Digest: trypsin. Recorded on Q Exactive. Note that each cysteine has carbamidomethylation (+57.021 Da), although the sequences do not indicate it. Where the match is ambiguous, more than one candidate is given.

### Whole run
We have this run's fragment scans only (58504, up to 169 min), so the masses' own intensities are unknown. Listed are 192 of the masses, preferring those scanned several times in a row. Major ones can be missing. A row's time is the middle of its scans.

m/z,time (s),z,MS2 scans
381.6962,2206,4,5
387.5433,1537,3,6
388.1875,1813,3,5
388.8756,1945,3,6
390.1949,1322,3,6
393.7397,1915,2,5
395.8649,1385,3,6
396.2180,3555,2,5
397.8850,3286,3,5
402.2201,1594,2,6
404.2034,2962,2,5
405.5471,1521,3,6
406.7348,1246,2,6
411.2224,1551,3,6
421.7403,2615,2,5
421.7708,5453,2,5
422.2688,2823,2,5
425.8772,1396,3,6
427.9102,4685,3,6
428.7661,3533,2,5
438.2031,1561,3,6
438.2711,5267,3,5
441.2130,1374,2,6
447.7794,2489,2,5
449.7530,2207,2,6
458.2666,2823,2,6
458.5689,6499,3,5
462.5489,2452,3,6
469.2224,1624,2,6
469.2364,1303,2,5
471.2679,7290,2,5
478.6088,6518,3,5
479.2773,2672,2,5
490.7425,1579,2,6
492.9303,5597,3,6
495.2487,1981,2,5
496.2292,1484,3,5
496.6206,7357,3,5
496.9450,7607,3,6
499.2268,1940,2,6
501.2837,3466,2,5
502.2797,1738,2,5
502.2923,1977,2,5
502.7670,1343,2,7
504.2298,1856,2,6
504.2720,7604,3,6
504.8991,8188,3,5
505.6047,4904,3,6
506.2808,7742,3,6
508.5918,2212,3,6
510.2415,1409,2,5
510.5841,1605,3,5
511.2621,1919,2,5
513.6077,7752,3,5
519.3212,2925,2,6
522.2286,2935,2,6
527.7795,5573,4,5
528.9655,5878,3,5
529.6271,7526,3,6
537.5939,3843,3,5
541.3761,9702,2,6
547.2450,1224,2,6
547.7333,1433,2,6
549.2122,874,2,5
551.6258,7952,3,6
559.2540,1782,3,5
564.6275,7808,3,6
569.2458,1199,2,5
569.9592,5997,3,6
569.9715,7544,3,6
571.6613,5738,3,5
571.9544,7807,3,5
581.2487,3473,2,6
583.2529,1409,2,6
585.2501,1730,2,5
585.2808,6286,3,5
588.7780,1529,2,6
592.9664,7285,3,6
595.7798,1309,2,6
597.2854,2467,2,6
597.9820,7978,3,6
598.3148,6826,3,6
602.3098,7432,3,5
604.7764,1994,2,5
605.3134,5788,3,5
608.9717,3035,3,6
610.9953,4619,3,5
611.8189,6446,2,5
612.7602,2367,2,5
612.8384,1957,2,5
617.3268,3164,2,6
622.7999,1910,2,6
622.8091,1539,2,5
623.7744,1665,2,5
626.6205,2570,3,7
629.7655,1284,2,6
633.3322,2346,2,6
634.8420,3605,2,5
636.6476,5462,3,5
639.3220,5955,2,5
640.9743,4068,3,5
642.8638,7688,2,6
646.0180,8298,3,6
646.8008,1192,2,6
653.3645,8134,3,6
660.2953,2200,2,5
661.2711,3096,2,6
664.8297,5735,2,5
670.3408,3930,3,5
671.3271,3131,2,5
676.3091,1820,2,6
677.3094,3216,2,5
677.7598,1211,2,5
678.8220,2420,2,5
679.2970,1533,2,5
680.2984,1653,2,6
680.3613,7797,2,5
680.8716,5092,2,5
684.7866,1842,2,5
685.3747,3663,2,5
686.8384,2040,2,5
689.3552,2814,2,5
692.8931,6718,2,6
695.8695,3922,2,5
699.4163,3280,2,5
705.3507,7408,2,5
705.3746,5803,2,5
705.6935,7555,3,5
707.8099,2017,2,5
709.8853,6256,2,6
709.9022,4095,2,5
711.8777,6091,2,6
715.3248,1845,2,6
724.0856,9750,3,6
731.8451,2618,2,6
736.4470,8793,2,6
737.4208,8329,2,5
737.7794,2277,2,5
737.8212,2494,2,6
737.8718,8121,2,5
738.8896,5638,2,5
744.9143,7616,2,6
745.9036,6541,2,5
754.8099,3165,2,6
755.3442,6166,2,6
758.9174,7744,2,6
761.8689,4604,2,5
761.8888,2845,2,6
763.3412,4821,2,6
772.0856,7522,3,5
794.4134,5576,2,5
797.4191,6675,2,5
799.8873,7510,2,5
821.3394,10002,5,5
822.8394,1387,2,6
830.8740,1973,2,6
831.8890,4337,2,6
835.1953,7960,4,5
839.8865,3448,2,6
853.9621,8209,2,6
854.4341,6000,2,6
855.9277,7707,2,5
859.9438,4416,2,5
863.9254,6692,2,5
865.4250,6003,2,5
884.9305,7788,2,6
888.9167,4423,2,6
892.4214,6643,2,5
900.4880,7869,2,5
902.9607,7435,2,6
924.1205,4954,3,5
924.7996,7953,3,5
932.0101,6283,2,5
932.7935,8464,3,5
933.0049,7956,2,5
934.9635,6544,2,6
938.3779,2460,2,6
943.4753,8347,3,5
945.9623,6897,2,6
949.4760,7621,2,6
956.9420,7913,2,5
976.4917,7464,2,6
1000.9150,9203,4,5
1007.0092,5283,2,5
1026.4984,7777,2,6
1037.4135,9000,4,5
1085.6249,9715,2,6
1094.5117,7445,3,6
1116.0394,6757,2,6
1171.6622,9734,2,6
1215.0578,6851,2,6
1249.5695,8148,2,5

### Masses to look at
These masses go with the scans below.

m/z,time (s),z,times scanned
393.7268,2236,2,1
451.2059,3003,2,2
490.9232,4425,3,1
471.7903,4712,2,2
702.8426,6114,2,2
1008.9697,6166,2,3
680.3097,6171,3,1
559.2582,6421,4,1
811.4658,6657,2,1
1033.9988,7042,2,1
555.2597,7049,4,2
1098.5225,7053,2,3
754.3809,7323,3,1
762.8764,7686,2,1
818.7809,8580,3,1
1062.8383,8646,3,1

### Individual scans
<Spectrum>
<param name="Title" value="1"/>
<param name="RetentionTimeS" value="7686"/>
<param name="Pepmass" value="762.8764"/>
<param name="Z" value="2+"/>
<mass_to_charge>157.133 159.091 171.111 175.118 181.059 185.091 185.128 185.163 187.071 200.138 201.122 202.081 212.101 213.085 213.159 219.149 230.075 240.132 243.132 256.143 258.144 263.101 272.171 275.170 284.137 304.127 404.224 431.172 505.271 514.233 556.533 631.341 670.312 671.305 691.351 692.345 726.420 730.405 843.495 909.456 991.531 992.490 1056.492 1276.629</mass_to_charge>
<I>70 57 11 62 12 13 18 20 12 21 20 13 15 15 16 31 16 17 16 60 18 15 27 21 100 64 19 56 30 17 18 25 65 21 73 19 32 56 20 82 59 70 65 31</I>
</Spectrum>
Likeliest peptide: AIPWM(ox)FAWTQTR as its M+1 isotope [99%]
Explained peaks:
157.133 a2
159.091 Imm-W
175.118 y1
185.128 b2
404.224 y3
431.172 internal-PWM(ox)
505.271 y4
670.312 y10(2+)
691.351 y5
909.456 y7
992.490 y8-CH4SO
1056.492 y8

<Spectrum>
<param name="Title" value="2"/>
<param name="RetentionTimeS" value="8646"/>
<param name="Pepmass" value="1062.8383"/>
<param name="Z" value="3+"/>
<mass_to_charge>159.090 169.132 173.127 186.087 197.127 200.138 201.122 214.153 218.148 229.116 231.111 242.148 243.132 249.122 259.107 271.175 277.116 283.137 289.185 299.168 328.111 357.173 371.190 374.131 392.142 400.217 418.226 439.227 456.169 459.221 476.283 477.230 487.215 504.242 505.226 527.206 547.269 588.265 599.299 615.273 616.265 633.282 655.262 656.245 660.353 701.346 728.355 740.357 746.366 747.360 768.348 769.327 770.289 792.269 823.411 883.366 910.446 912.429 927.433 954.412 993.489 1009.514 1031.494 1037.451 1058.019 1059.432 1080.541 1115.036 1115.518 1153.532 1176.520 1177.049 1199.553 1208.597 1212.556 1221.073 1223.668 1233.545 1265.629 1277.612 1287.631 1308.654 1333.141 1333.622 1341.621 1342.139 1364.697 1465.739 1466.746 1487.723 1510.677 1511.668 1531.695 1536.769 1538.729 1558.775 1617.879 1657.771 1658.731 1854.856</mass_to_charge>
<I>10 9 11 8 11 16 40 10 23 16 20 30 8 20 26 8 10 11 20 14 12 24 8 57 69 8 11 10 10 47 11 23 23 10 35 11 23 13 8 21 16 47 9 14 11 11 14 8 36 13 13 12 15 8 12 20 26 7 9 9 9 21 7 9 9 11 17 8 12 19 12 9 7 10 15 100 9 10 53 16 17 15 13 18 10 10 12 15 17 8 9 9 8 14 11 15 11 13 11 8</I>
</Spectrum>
Likeliest peptide: EFDIQIPDDQAENIATVGQAVSYIEEAKA and a sodium ion in place of a proton (+21.982 Da), position not fixed by the fragments [90%]
Explained peaks:
186.087 internal-GQ
200.138 y2-H2O
201.122 y2-NH3
214.153 internal-IQ-CO
218.148 y2
229.116 internal-DI
242.148 internal-IQ
243.132 internal-IE
249.122 a2
259.107 b2-H2O
271.175 y3-H2O
277.116 b2
289.185 y3
299.168 internal-NIA
328.111 internal-PDD
357.173 internal-DIQ
374.131 b3-H2O
392.142 b3
400.217 y4-H2O
418.226 y4
456.169 internal-PDDQ
477.230 a4
487.215 b4-H2O
504.242 internal-FDIQ
505.226 b4
527.206 internal-PDDQA
547.269 y5
615.273 b5-H2O
616.265 b5-NH3
633.282 b5
660.353 y6
728.355 b6-H2O
746.366 b6
823.411 y7
910.446 y8
993.489 y19(2+)
1009.514 y9
1080.541 y10
1115.036 y21(2+)
1208.597 y11
1212.556 y23-NH3(2+)
1221.073 y23(2+)
1265.629 y12
1277.612 y24(2+)
1341.621 y25(2+)
1364.697 y13
1465.739 y14
1466.746 y14 M+1
1536.769 y15

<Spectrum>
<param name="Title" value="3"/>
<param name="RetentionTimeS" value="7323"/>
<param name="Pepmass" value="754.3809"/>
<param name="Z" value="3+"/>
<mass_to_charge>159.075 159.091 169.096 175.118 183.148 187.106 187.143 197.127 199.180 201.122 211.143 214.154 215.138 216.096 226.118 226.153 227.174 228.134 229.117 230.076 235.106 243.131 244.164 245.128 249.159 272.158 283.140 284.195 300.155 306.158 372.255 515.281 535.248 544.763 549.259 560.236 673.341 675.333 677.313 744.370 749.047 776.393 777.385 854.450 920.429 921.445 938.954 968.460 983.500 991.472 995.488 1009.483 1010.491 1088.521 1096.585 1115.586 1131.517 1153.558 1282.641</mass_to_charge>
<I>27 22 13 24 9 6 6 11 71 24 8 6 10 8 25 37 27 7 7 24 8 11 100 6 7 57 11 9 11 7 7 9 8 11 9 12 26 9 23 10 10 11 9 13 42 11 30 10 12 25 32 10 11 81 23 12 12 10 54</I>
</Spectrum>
Likeliest peptide: GGGPQYLATLSQPAGSVQGWMR [90%]
Explained peaks:
159.091 Imm-W
175.118 y1
216.096 internal-AGS
226.118 internal-PAG
283.140 internal-GPQ
306.158 y2
544.763 y10(2+)
549.259 y4
560.236 b6
673.341 b7
677.313 y5
744.370 b8
776.393 y6
920.429 y8
991.472 y9
1088.521 y10

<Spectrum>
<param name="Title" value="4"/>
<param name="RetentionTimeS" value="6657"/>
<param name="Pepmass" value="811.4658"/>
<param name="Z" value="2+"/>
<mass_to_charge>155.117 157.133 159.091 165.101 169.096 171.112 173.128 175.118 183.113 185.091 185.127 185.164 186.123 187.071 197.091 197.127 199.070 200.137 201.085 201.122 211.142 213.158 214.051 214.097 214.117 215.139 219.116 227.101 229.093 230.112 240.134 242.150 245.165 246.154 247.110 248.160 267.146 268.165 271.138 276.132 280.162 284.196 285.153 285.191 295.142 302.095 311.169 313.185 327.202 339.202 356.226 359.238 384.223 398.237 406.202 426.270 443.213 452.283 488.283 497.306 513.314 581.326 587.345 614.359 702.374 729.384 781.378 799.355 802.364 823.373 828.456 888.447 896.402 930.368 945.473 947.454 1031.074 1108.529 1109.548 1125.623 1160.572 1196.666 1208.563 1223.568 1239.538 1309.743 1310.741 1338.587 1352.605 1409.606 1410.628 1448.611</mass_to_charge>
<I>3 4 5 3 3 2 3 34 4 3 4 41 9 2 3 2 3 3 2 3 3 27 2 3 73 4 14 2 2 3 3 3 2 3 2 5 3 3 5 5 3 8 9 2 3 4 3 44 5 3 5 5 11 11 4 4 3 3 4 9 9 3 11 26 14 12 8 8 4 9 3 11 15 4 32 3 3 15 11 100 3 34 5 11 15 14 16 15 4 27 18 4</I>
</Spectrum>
Likeliest peptide: VNVIAPSLVDTPLAGR [99%]
Explained peaks:
157.133 internal-IA-CO
169.096 internal-AP
173.128 internal-SL-CO
175.118 y1
183.113 internal-SL-H2O
185.091 internal-PS
185.127 internal-IA
185.164 internal-VI-CO
186.123 a2
197.091 b2-NH3
201.122 internal-SL
211.142 internal-PL
213.158 internal-VI
214.117 b2
242.150 internal-LAG
284.196 internal-VIA
285.191 a3
313.185 b3
327.202 internal-NVI
339.202 internal-PLAG
398.237 internal-NVIA
426.270 b4
497.306 b5
513.314 y5
614.359 y6
729.384 y7
828.456 y8
1125.623 y11
1196.666 y12
1309.743 y13
1310.741 y13 M+1

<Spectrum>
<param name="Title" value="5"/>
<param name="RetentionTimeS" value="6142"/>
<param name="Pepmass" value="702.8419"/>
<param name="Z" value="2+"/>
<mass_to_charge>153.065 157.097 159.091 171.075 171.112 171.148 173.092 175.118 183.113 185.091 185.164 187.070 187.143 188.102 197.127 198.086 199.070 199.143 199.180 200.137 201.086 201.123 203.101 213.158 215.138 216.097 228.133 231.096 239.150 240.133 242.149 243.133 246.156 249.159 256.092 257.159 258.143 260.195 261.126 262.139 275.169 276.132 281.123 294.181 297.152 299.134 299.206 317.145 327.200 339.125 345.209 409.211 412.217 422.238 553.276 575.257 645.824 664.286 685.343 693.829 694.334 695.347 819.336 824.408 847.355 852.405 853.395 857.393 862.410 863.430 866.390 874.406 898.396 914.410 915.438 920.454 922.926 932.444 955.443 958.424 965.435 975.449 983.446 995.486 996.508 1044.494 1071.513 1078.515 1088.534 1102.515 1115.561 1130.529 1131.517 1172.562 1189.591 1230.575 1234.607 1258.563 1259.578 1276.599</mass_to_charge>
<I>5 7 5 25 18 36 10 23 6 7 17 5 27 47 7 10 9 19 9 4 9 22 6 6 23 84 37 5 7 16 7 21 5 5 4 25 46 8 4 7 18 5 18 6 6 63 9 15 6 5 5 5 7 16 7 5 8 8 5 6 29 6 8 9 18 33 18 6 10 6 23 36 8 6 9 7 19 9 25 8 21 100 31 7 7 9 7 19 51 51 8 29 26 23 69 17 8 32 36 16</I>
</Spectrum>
Likeliest peptide: NTTITGLEMFQK with a sodium ion in place of a proton (+21.982 Da) (unlocalised) [90%]
Explained peaks:
171.112 internal-GL
185.091 internal-TT-H2O
187.143 internal-TI-CO
188.102 a2
197.127 internal-TI-H2O
198.086 b2-H2O
199.070 b2-NH3
203.101 internal-TT
215.138 internal-TI
216.097 b2
257.159 y2-H2O
258.143 y2-NH3
275.169 y2
276.132 internal-FQ
299.134 b3-H2O
317.145 b3
412.217 b4-H2O
422.238 y3
553.276 y4
645.824 y11(2+)
693.829 precursor-H2O(2+)
694.334 precursor-NH3(2+)
824.408 a8
852.405 b8
857.393 y7-NH3
874.406 y7
955.443 a9
958.424 y8-NH3
965.435 b9-H2O
975.449 y8
983.446 b9
1071.513 y9-NH3
1088.534 y9
1102.515 a10
1130.529 b10
1172.562 y10-NH3
1189.591 y10
1230.575 a11
1258.563 b11

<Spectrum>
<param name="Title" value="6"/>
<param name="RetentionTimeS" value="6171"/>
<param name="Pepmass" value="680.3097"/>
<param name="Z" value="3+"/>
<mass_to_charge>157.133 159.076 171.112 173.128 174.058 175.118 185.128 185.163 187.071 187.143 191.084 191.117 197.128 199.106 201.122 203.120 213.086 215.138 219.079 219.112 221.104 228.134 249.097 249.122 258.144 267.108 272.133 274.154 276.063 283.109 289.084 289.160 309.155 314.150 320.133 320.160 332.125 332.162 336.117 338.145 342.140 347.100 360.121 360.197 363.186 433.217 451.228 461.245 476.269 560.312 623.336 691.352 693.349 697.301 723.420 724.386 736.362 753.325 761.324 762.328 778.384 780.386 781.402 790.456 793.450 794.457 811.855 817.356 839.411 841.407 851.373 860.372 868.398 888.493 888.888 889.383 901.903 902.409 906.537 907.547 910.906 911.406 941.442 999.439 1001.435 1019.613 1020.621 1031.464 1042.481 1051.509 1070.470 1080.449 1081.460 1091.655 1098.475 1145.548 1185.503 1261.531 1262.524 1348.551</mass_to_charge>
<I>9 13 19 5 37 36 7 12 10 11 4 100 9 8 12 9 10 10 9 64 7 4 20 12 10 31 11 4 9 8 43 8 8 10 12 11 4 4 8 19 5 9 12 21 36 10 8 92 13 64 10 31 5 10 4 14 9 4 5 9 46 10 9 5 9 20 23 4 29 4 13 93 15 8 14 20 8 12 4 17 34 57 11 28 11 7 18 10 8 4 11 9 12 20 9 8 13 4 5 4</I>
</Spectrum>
Likeliest peptide: AFTPTQAEETYSMVTANR with a sodium ion in place of a proton (+21.982 Da); the site is not settled [90%]
Explained peaks:
171.112 internal-TP-CO
173.128 internal-VT-CO
175.118 y1
191.084 internal-SM-CO
191.117 a2
199.106 internal-TP
201.122 internal-VT
219.079 internal-SM
219.112 b2
249.122 internal-FT
272.133 y2-NH3
289.160 y2
314.150 internal-MVT-H2O
320.160 b3
332.162 internal-MVT
360.197 y3
461.245 y4
560.312 y5
691.352 y6
697.301 y12(2+)
761.324 y13(2+)
778.384 y7
811.855 y14(2+)
851.373 y15-H2O(2+)
860.372 y15(2+)
901.903 y16-H2O(2+)
902.409 y16-H2O(2+) M+1
910.906 y16(2+)
911.406 y16(2+) M+1
941.442 y8
1042.481 y9
1070.470 a10
1080.449 b10-H2O
1081.460 b10-H2O M+1
1098.475 b10
1261.531 b11
1262.524 b11 M+1
1348.551 b12

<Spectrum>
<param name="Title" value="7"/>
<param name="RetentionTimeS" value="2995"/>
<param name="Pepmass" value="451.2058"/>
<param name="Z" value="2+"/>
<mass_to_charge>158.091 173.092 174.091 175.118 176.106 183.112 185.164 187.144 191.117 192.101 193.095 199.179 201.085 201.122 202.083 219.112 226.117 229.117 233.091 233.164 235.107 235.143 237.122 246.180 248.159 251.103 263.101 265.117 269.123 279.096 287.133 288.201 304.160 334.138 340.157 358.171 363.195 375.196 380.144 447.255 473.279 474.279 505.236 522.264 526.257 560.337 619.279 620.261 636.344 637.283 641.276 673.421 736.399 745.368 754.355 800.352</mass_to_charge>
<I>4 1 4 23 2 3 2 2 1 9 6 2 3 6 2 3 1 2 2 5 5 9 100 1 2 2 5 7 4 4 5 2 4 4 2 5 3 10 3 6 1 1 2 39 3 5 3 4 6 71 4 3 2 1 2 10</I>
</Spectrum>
Likeliest peptide: YTDFAER [95%]
Explained peaks:
158.091 y1-NH3
173.092 internal-AE-CO
175.118 y1
191.117 internal-FA-CO
201.085 internal-AE
219.112 internal-FA
235.107 internal-DF-CO
237.122 a2
263.101 internal-DF
265.117 b2
287.133 y2-NH3
304.160 y2
334.138 internal-DFA
358.171 y3-NH3
375.196 y3
380.144 b3
505.236 y4-NH3
522.264 y4
619.279 y5-H2O
620.261 y5-NH3

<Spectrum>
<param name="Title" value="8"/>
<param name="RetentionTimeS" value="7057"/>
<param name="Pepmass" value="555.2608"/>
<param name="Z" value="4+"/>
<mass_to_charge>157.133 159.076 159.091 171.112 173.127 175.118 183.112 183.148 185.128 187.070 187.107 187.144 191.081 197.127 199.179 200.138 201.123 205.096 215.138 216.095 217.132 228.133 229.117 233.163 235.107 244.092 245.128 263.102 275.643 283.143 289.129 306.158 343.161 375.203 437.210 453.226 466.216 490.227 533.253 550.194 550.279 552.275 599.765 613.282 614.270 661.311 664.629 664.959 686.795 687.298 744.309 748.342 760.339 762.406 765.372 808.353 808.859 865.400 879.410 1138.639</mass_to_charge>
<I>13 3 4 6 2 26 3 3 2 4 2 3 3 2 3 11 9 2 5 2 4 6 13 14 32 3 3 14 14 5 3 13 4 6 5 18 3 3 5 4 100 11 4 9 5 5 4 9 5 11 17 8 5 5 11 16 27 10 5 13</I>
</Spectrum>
Likeliest peptide: GGLDFLKDDENINSQPFMR + a sodium ion in place of a proton (+21.982 Da) (site open) [90%]
Explained peaks:
171.112 internal-GL
175.118 y1
200.138 a3
201.123 internal-LD-CO
216.095 internal-SQ
217.132 internal-PF-CO
228.133 b3
229.117 internal-LD
235.107 internal-DF-CO
244.092 internal-EN
245.128 internal-PF
263.102 internal-DF
275.643 y4(2+)
289.129 y2-NH3
306.158 y2
343.161 b4
453.226 y3
490.227 b5
533.253 y4-NH3
550.279 y4
661.311 y5-NH3
686.795 y11(2+)
744.309 y12(2+)
748.342 y6-NH3
765.372 y6
808.353 y13(2+)
808.859 y13(2+) M+1
879.410 y7

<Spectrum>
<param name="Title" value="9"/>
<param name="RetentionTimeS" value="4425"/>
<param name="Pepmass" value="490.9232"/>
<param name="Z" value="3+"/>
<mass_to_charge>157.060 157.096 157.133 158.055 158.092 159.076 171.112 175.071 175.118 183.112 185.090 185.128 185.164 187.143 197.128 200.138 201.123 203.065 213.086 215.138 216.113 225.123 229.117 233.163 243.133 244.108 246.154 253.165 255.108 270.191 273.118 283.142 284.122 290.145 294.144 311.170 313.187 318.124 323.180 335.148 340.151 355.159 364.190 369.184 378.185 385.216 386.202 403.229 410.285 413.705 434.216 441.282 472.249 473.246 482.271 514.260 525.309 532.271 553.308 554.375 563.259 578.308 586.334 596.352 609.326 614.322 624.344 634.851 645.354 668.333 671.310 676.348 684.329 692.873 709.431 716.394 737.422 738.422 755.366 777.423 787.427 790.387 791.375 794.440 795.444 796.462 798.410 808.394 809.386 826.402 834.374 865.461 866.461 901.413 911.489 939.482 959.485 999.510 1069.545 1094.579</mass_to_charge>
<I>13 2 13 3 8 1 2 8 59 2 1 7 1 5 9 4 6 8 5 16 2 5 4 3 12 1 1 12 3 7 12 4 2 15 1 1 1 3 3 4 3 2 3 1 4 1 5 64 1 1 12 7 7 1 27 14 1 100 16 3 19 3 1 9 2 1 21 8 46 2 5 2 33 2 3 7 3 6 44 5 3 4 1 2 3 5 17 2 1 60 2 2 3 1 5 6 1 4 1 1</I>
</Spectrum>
Likeliest peptide: SN(deam)IRPDAALELDR [95%]
Explained peaks:
157.133 internal-AL-CO
158.092 y1-NH3
175.071 a2
175.118 y1
185.090 internal-PD-CO
185.128 internal-AL
201.123 internal-N(deam)I-CO
203.065 b2
213.086 internal-PD
215.138 internal-LE-CO
225.123 internal-LE-H2O
229.117 internal-N(deam)I
243.133 internal-LE
270.191 internal-IR
273.118 y2-NH3
284.122 internal-PDA
290.145 y2
323.180 y5(2+)
355.159 internal-PDAA
369.184 b7-H2O(2+)
378.185 b7(2+)
385.216 y3-H2O
386.202 y3-NH3
403.229 y3
413.705 b8(2+)
472.249 b4
482.271 internal-N(deam)IRP
514.260 y4-H2O
532.271 y4
578.308 y10(2+)
634.851 y11(2+)
645.354 y5
684.329 b6
716.394 y6
755.366 b7
787.427 y7
798.410 a8
808.394 b8-H2O
826.402 b8
911.489 a9
939.482 b9
999.510 y9

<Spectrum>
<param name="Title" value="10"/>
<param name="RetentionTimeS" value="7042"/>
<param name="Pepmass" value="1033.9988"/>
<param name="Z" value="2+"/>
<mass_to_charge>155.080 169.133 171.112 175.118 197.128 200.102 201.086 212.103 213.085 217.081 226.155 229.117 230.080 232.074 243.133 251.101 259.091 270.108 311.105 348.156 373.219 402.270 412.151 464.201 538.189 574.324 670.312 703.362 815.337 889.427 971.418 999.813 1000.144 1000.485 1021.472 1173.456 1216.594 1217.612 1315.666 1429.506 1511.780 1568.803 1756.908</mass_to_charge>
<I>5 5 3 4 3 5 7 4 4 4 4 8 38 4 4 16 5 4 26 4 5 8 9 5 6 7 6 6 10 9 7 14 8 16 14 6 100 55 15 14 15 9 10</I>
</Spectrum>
Likeliest peptide: YM(ox)TSGPVVPMVWEGDGVVK [99%]
Explained peaks:
155.080 internal-GP
169.133 internal-PV-CO
197.128 internal-PV
311.105 b2
348.156 b3-CH4SO
402.270 y4
412.151 b3
538.189 b5-H2O
574.324 y6
703.362 y7
889.427 y8
1216.594 y11
1315.666 y12
1511.780 y14
1568.803 y15
1756.908 y17

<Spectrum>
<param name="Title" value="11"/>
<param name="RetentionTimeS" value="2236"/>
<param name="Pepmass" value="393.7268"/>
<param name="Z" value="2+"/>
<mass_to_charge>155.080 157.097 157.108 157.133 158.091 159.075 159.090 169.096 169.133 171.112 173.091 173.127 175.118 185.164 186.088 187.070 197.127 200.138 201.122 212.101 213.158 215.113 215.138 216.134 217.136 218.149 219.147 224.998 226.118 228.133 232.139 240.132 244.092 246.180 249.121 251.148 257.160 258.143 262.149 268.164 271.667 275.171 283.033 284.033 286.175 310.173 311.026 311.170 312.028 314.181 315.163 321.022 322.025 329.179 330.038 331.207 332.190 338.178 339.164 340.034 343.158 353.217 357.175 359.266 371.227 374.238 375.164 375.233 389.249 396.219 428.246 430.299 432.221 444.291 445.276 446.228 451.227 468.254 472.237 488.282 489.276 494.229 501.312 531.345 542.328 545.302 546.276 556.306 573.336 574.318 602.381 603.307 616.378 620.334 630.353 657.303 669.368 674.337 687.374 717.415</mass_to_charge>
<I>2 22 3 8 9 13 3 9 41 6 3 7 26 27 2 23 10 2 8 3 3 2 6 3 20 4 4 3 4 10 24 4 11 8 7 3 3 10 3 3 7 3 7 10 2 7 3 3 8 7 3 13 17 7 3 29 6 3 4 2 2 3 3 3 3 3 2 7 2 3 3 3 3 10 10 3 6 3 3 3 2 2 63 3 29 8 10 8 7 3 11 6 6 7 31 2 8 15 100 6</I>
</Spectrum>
Likeliest peptide: VGEGIVGR [99%]
Explained peaks:
157.097 b2
157.108 y1-H2O
158.091 y1-NH3
175.118 y1
215.113 y2-NH3
232.139 y2
244.092 internal-GEG
258.143 a3
314.181 y3-NH3
315.163 a4
331.207 y3
343.158 b4
357.175 internal-GEGI
444.291 y4
501.312 y5
630.353 y6
669.368 y7-H2O
687.374 y7

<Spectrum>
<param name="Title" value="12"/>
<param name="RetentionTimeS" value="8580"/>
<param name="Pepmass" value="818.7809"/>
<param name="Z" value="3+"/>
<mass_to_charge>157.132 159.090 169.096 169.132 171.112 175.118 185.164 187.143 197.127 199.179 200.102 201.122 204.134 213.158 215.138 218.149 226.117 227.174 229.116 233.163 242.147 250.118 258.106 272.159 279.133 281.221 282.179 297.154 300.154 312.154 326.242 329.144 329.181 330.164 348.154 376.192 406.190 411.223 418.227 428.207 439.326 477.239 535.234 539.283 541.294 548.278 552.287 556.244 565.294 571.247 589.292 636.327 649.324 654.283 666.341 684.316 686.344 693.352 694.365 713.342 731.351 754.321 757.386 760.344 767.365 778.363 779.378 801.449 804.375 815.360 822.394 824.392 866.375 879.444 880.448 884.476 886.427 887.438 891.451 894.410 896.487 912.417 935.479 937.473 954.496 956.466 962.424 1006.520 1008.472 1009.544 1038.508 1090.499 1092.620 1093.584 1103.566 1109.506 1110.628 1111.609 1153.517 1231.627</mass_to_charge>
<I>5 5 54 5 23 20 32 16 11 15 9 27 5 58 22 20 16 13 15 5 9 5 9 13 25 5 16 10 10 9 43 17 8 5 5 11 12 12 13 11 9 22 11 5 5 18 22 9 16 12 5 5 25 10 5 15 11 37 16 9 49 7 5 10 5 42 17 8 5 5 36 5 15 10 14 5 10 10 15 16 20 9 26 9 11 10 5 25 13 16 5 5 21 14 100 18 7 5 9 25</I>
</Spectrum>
Likeliest peptide: VLLLGNGDNITLGAPAIEGAFAEAK [99%]
Explained peaks:
185.164 a2
201.122 y2-NH3
213.158 b2
218.149 y2
226.117 internal-GAP
242.147 internal-LGA
258.106 internal-EGA
272.159 internal-TLG
282.179 internal-PAI
297.154 internal-GAPA
300.154 internal-IEG
326.242 b3
329.181 y3-H2O
330.164 y3-NH3
348.154 internal-FAE
411.223 internal-PAIE
418.227 y4
439.326 b4
539.283 internal-PAIEGA
552.287 y11(2+)
565.294 y5
636.327 y6
693.352 y7
822.394 y8
879.444 b9-NH3
896.487 b9
935.479 y9
1006.520 y10
1093.584 b11-NH3
1103.566 y11
1231.627 y13

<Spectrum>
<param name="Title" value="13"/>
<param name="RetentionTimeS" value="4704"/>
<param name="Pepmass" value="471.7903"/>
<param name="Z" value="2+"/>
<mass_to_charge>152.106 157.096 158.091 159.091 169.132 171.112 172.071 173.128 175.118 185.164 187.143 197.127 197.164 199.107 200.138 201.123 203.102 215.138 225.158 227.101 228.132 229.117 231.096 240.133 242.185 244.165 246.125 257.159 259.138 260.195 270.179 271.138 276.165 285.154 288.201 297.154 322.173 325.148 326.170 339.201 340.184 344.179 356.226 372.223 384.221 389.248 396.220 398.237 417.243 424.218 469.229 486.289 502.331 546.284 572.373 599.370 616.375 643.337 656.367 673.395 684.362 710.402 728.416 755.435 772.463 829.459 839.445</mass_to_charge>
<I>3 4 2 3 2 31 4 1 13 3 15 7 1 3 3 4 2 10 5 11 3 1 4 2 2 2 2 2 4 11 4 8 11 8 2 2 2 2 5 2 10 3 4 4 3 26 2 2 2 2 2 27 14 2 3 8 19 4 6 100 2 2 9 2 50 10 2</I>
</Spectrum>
Likeliest peptide: GLVGNIITR [99%]
Explained peaks:
157.096 internal-VG
158.091 y1-NH3
171.112 b2
172.071 internal-GN
175.118 y1
187.143 internal-IT-CO
197.127 internal-IT-H2O
200.138 internal-NI-CO
215.138 internal-IT
228.132 internal-NI
242.185 a3
259.138 y2-NH3
270.179 b3
271.138 internal-VGN
276.165 y2
285.154 internal-GNI
372.223 y3-NH3
384.221 internal-LVGN
389.248 y3
398.237 internal-GNII
424.218 b5-NH3
502.331 y4
616.375 y5
656.367 y6-NH3
673.395 y6
755.435 y7-NH3
772.463 y7

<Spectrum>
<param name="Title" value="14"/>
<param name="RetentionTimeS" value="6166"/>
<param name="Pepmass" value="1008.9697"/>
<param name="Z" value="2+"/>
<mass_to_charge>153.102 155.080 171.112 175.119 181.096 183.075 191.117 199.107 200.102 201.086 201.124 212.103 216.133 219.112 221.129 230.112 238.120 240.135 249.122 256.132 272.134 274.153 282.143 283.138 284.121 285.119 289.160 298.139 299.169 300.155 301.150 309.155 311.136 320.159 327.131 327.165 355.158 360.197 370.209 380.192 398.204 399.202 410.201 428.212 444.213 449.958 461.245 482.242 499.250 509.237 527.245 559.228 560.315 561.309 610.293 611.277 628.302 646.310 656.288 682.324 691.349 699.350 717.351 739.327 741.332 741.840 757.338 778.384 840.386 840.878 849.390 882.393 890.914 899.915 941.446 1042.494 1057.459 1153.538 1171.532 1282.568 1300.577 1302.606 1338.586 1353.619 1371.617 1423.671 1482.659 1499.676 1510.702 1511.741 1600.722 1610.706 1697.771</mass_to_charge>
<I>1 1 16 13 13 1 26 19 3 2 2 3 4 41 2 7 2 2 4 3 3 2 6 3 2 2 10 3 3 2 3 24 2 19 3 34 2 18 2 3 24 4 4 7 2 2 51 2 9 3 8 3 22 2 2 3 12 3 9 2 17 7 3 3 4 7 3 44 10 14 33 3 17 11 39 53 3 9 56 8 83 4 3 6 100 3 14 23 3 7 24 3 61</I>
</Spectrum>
Relative to scan 6, this peptide measures about 21.98 Da lighter. Recurring here: that scan's y2, y3, y4, y5, y6, y7, y8 and y9. Moved by the same mass, divided by the ion's charge: that scan's y15(2+) to 849.390, y16(2+) to 899.915.
Likeliest peptide: AFTPTQAEETYSMVTANR [99%]
Explained peaks:
171.112 internal-TP-CO
175.119 y1
181.096 internal-TP-H2O
183.075 internal-AE-H2O
191.117 a2
199.107 internal-TP
200.102 internal-QA
201.086 internal-AE
201.124 internal-VT
212.103 internal-TQ-H2O
219.112 b2
221.129 internal-FT-CO
230.112 internal-TQ
249.122 internal-FT
272.134 y2-NH3
282.143 internal-TPT-H2O
283.138 internal-TQA-H2O
289.160 y2
300.155 internal-TPT
301.150 internal-TQA
309.155 internal-PTQ-H2O
320.159 b3
327.165 internal-PTQ
360.197 y3
398.204 internal-PTQA
399.202 b4-H2O
428.212 internal-TPTQ
461.245 y4
527.245 internal-PTQAE
560.315 y5
628.302 b6-H2O
646.310 b6
656.288 internal-PTQAEE
691.349 y6
717.351 b7
741.332 y13-H2O(2+)
741.840 y13-H2O(2+) M+1
778.384 y7
840.386 y15-H2O(2+)
840.878 y15-NH3(2+)
849.390 y15(2+)
890.914 y16-H2O(2+)
899.915 y16(2+)
941.446 y8
1042.494 y9
1171.532 y10
1282.568 y11-H2O
1300.577 y11
1371.617 y12
1482.659 y13-NH3
1499.676 y13
1600.722 y14
1697.771 y15

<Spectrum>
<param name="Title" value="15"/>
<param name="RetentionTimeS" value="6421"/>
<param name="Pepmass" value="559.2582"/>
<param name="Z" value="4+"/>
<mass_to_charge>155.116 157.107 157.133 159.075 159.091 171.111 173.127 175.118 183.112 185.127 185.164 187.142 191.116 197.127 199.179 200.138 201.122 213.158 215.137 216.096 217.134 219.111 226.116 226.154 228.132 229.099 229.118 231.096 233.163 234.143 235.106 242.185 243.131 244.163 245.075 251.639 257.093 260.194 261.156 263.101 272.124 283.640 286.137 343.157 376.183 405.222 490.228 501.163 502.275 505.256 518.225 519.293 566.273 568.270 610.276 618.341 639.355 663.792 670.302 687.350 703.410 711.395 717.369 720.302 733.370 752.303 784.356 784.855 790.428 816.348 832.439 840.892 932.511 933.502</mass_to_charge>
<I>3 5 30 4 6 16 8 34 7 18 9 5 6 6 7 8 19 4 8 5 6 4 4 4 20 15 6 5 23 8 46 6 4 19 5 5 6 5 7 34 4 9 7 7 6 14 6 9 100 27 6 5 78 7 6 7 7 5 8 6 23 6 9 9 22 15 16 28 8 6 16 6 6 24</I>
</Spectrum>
Likeliest peptide: GGLDFLKDDENINSQPFM(ox)R plus a sodium ion in place of a proton (+21.982 Da), site not determined [40%]; else another sequence or form [60%]
Explained peaks:
157.107 y1-H2O
175.118 y1
200.138 a3
228.132 b3
251.639 y4-CH4SO(2+)
283.640 y4(2+)
343.157 b4
405.222 y3-CH4SO
490.228 b5
502.275 y4-CH4SO
566.273 y4
670.302 b12(2+)
720.302 y12-CH4SO(2+)
752.303 y12(2+)
784.356 y13-CH4SO(2+)
784.855 y13-CH4SO(2+) M+1
816.348 y13(2+)

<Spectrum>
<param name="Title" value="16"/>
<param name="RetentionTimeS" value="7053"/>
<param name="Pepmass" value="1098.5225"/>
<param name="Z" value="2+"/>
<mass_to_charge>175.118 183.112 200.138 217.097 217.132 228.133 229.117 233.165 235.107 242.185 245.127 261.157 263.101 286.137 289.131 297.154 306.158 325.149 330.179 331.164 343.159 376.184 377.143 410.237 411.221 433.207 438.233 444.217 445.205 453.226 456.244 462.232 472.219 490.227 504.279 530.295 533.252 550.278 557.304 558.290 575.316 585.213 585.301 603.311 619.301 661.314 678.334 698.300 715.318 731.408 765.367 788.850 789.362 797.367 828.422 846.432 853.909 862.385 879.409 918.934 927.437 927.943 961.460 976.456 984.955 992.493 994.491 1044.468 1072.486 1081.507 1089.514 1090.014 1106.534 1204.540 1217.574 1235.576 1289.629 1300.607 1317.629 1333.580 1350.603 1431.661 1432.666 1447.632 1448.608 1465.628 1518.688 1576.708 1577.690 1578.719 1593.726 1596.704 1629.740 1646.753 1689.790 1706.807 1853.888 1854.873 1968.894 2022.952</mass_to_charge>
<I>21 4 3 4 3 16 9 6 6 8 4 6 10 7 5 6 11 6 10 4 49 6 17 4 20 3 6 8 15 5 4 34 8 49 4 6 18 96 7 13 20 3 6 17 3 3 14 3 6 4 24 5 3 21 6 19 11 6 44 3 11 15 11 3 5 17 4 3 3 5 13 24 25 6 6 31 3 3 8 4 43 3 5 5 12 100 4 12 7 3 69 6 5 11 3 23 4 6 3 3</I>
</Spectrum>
Compared with scan 8, the neutral mass is about 21.98 Da lighter. Recurring here: that scan's b4, b5, y1, y2, y3, y4, y6 and y7. Moved by the same mass, divided by the ion's charge: scan 8's y13(2+) to 797.367.
Likeliest peptide: GGLDFLKDDENINSQPFMR [99%]
Explained peaks:
175.118 y1
200.138 a3
217.132 internal-PF-CO
228.133 b3
229.117 internal-LD
233.165 internal-FL-CO
235.107 internal-DF-CO
242.185 internal-LK
245.127 internal-PF
261.157 internal-FL
263.101 internal-DF
286.137 internal-GLD
289.131 y2-NH3
306.158 y2
325.149 b4-H2O
343.159 b4
376.184 internal-LDF
433.207 internal-GLDF
453.226 y3
462.232 a5
472.219 b5-H2O
490.227 b5
504.279 internal-DFLK
533.252 y4-NH3
550.278 y4
575.316 a6
585.301 b6-H2O
603.311 b6
661.314 y5-NH3
678.334 y5
731.408 b7
765.367 y6
788.850 y13-NH3(2+)
797.367 y13(2+)
828.422 b8-H2O
846.432 b8
853.909 y14(2+)
862.385 y7-NH3
879.409 y7
918.934 y15-NH3(2+)
927.437 y15(2+)
927.943 y15(2+) M+1
961.460 b9
984.955 y16(2+)
992.493 y8
1072.486 b10-H2O
1089.514 precursor-H2O(2+)
1090.014 precursor-NH3(2+)
1106.534 y9
1204.540 b11
1217.574 y10-H2O
1235.576 y10
1289.629 a12
1300.607 b12-NH3
1317.629 b12
1333.580 y11-NH3
1350.603 y11
1431.661 b13
1432.666 b13 M+1
1447.632 y12-H2O
1448.608 y12-NH3
1465.628 y12
1518.688 b14
1576.708 y13-NH3
1593.726 y13
1629.740 b15-NH3
1646.753 b15
1689.790 y14-NH3
1706.807 y14
1853.888 y15
1968.894 y16

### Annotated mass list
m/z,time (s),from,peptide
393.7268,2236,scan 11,VGEGIVGR
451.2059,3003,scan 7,YTDFAER
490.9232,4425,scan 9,SN(deam)IRPDAALELDR
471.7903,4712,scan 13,GLVGNIITR
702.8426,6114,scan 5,"NTTITGLEMFQK plus a sodium ion in place of a proton (+21.982 Da), site not determined"
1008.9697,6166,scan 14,AFTPTQAEETYSMVTANR
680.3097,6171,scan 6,AFTPTQAEETYSMVTANR with a sodium ion in place of a proton (+21.982 Da) (unlocalised)
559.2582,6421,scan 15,"GGLDFLKDDENINSQPFM(ox)R and a sodium ion in place of a proton (+21.982 Da), position not fixed by the fragments (only a guess)"
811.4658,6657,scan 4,VNVIAPSLVDTPLAGR
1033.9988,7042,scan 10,YM(ox)TSGPVVPMVWEGDGVVK
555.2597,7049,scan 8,"GGLDFLKDDENINSQPFMR plus a sodium ion in place of a proton (+21.982 Da), site not determined"
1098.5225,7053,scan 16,GGLDFLKDDENINSQPFMR
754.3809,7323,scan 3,GGGPQYLATLSQPAGSVQGWMR
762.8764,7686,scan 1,AIPWM(ox)FAWTQTR as its M+1 isotope
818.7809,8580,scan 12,VLLLGNGDNITLGAPAIEGAFAEAK
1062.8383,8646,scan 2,EFDIQIPDDQAENIATVGQAVSYIEEAKA with a sodium ion in place of a proton (+21.982 Da) (unlocalised)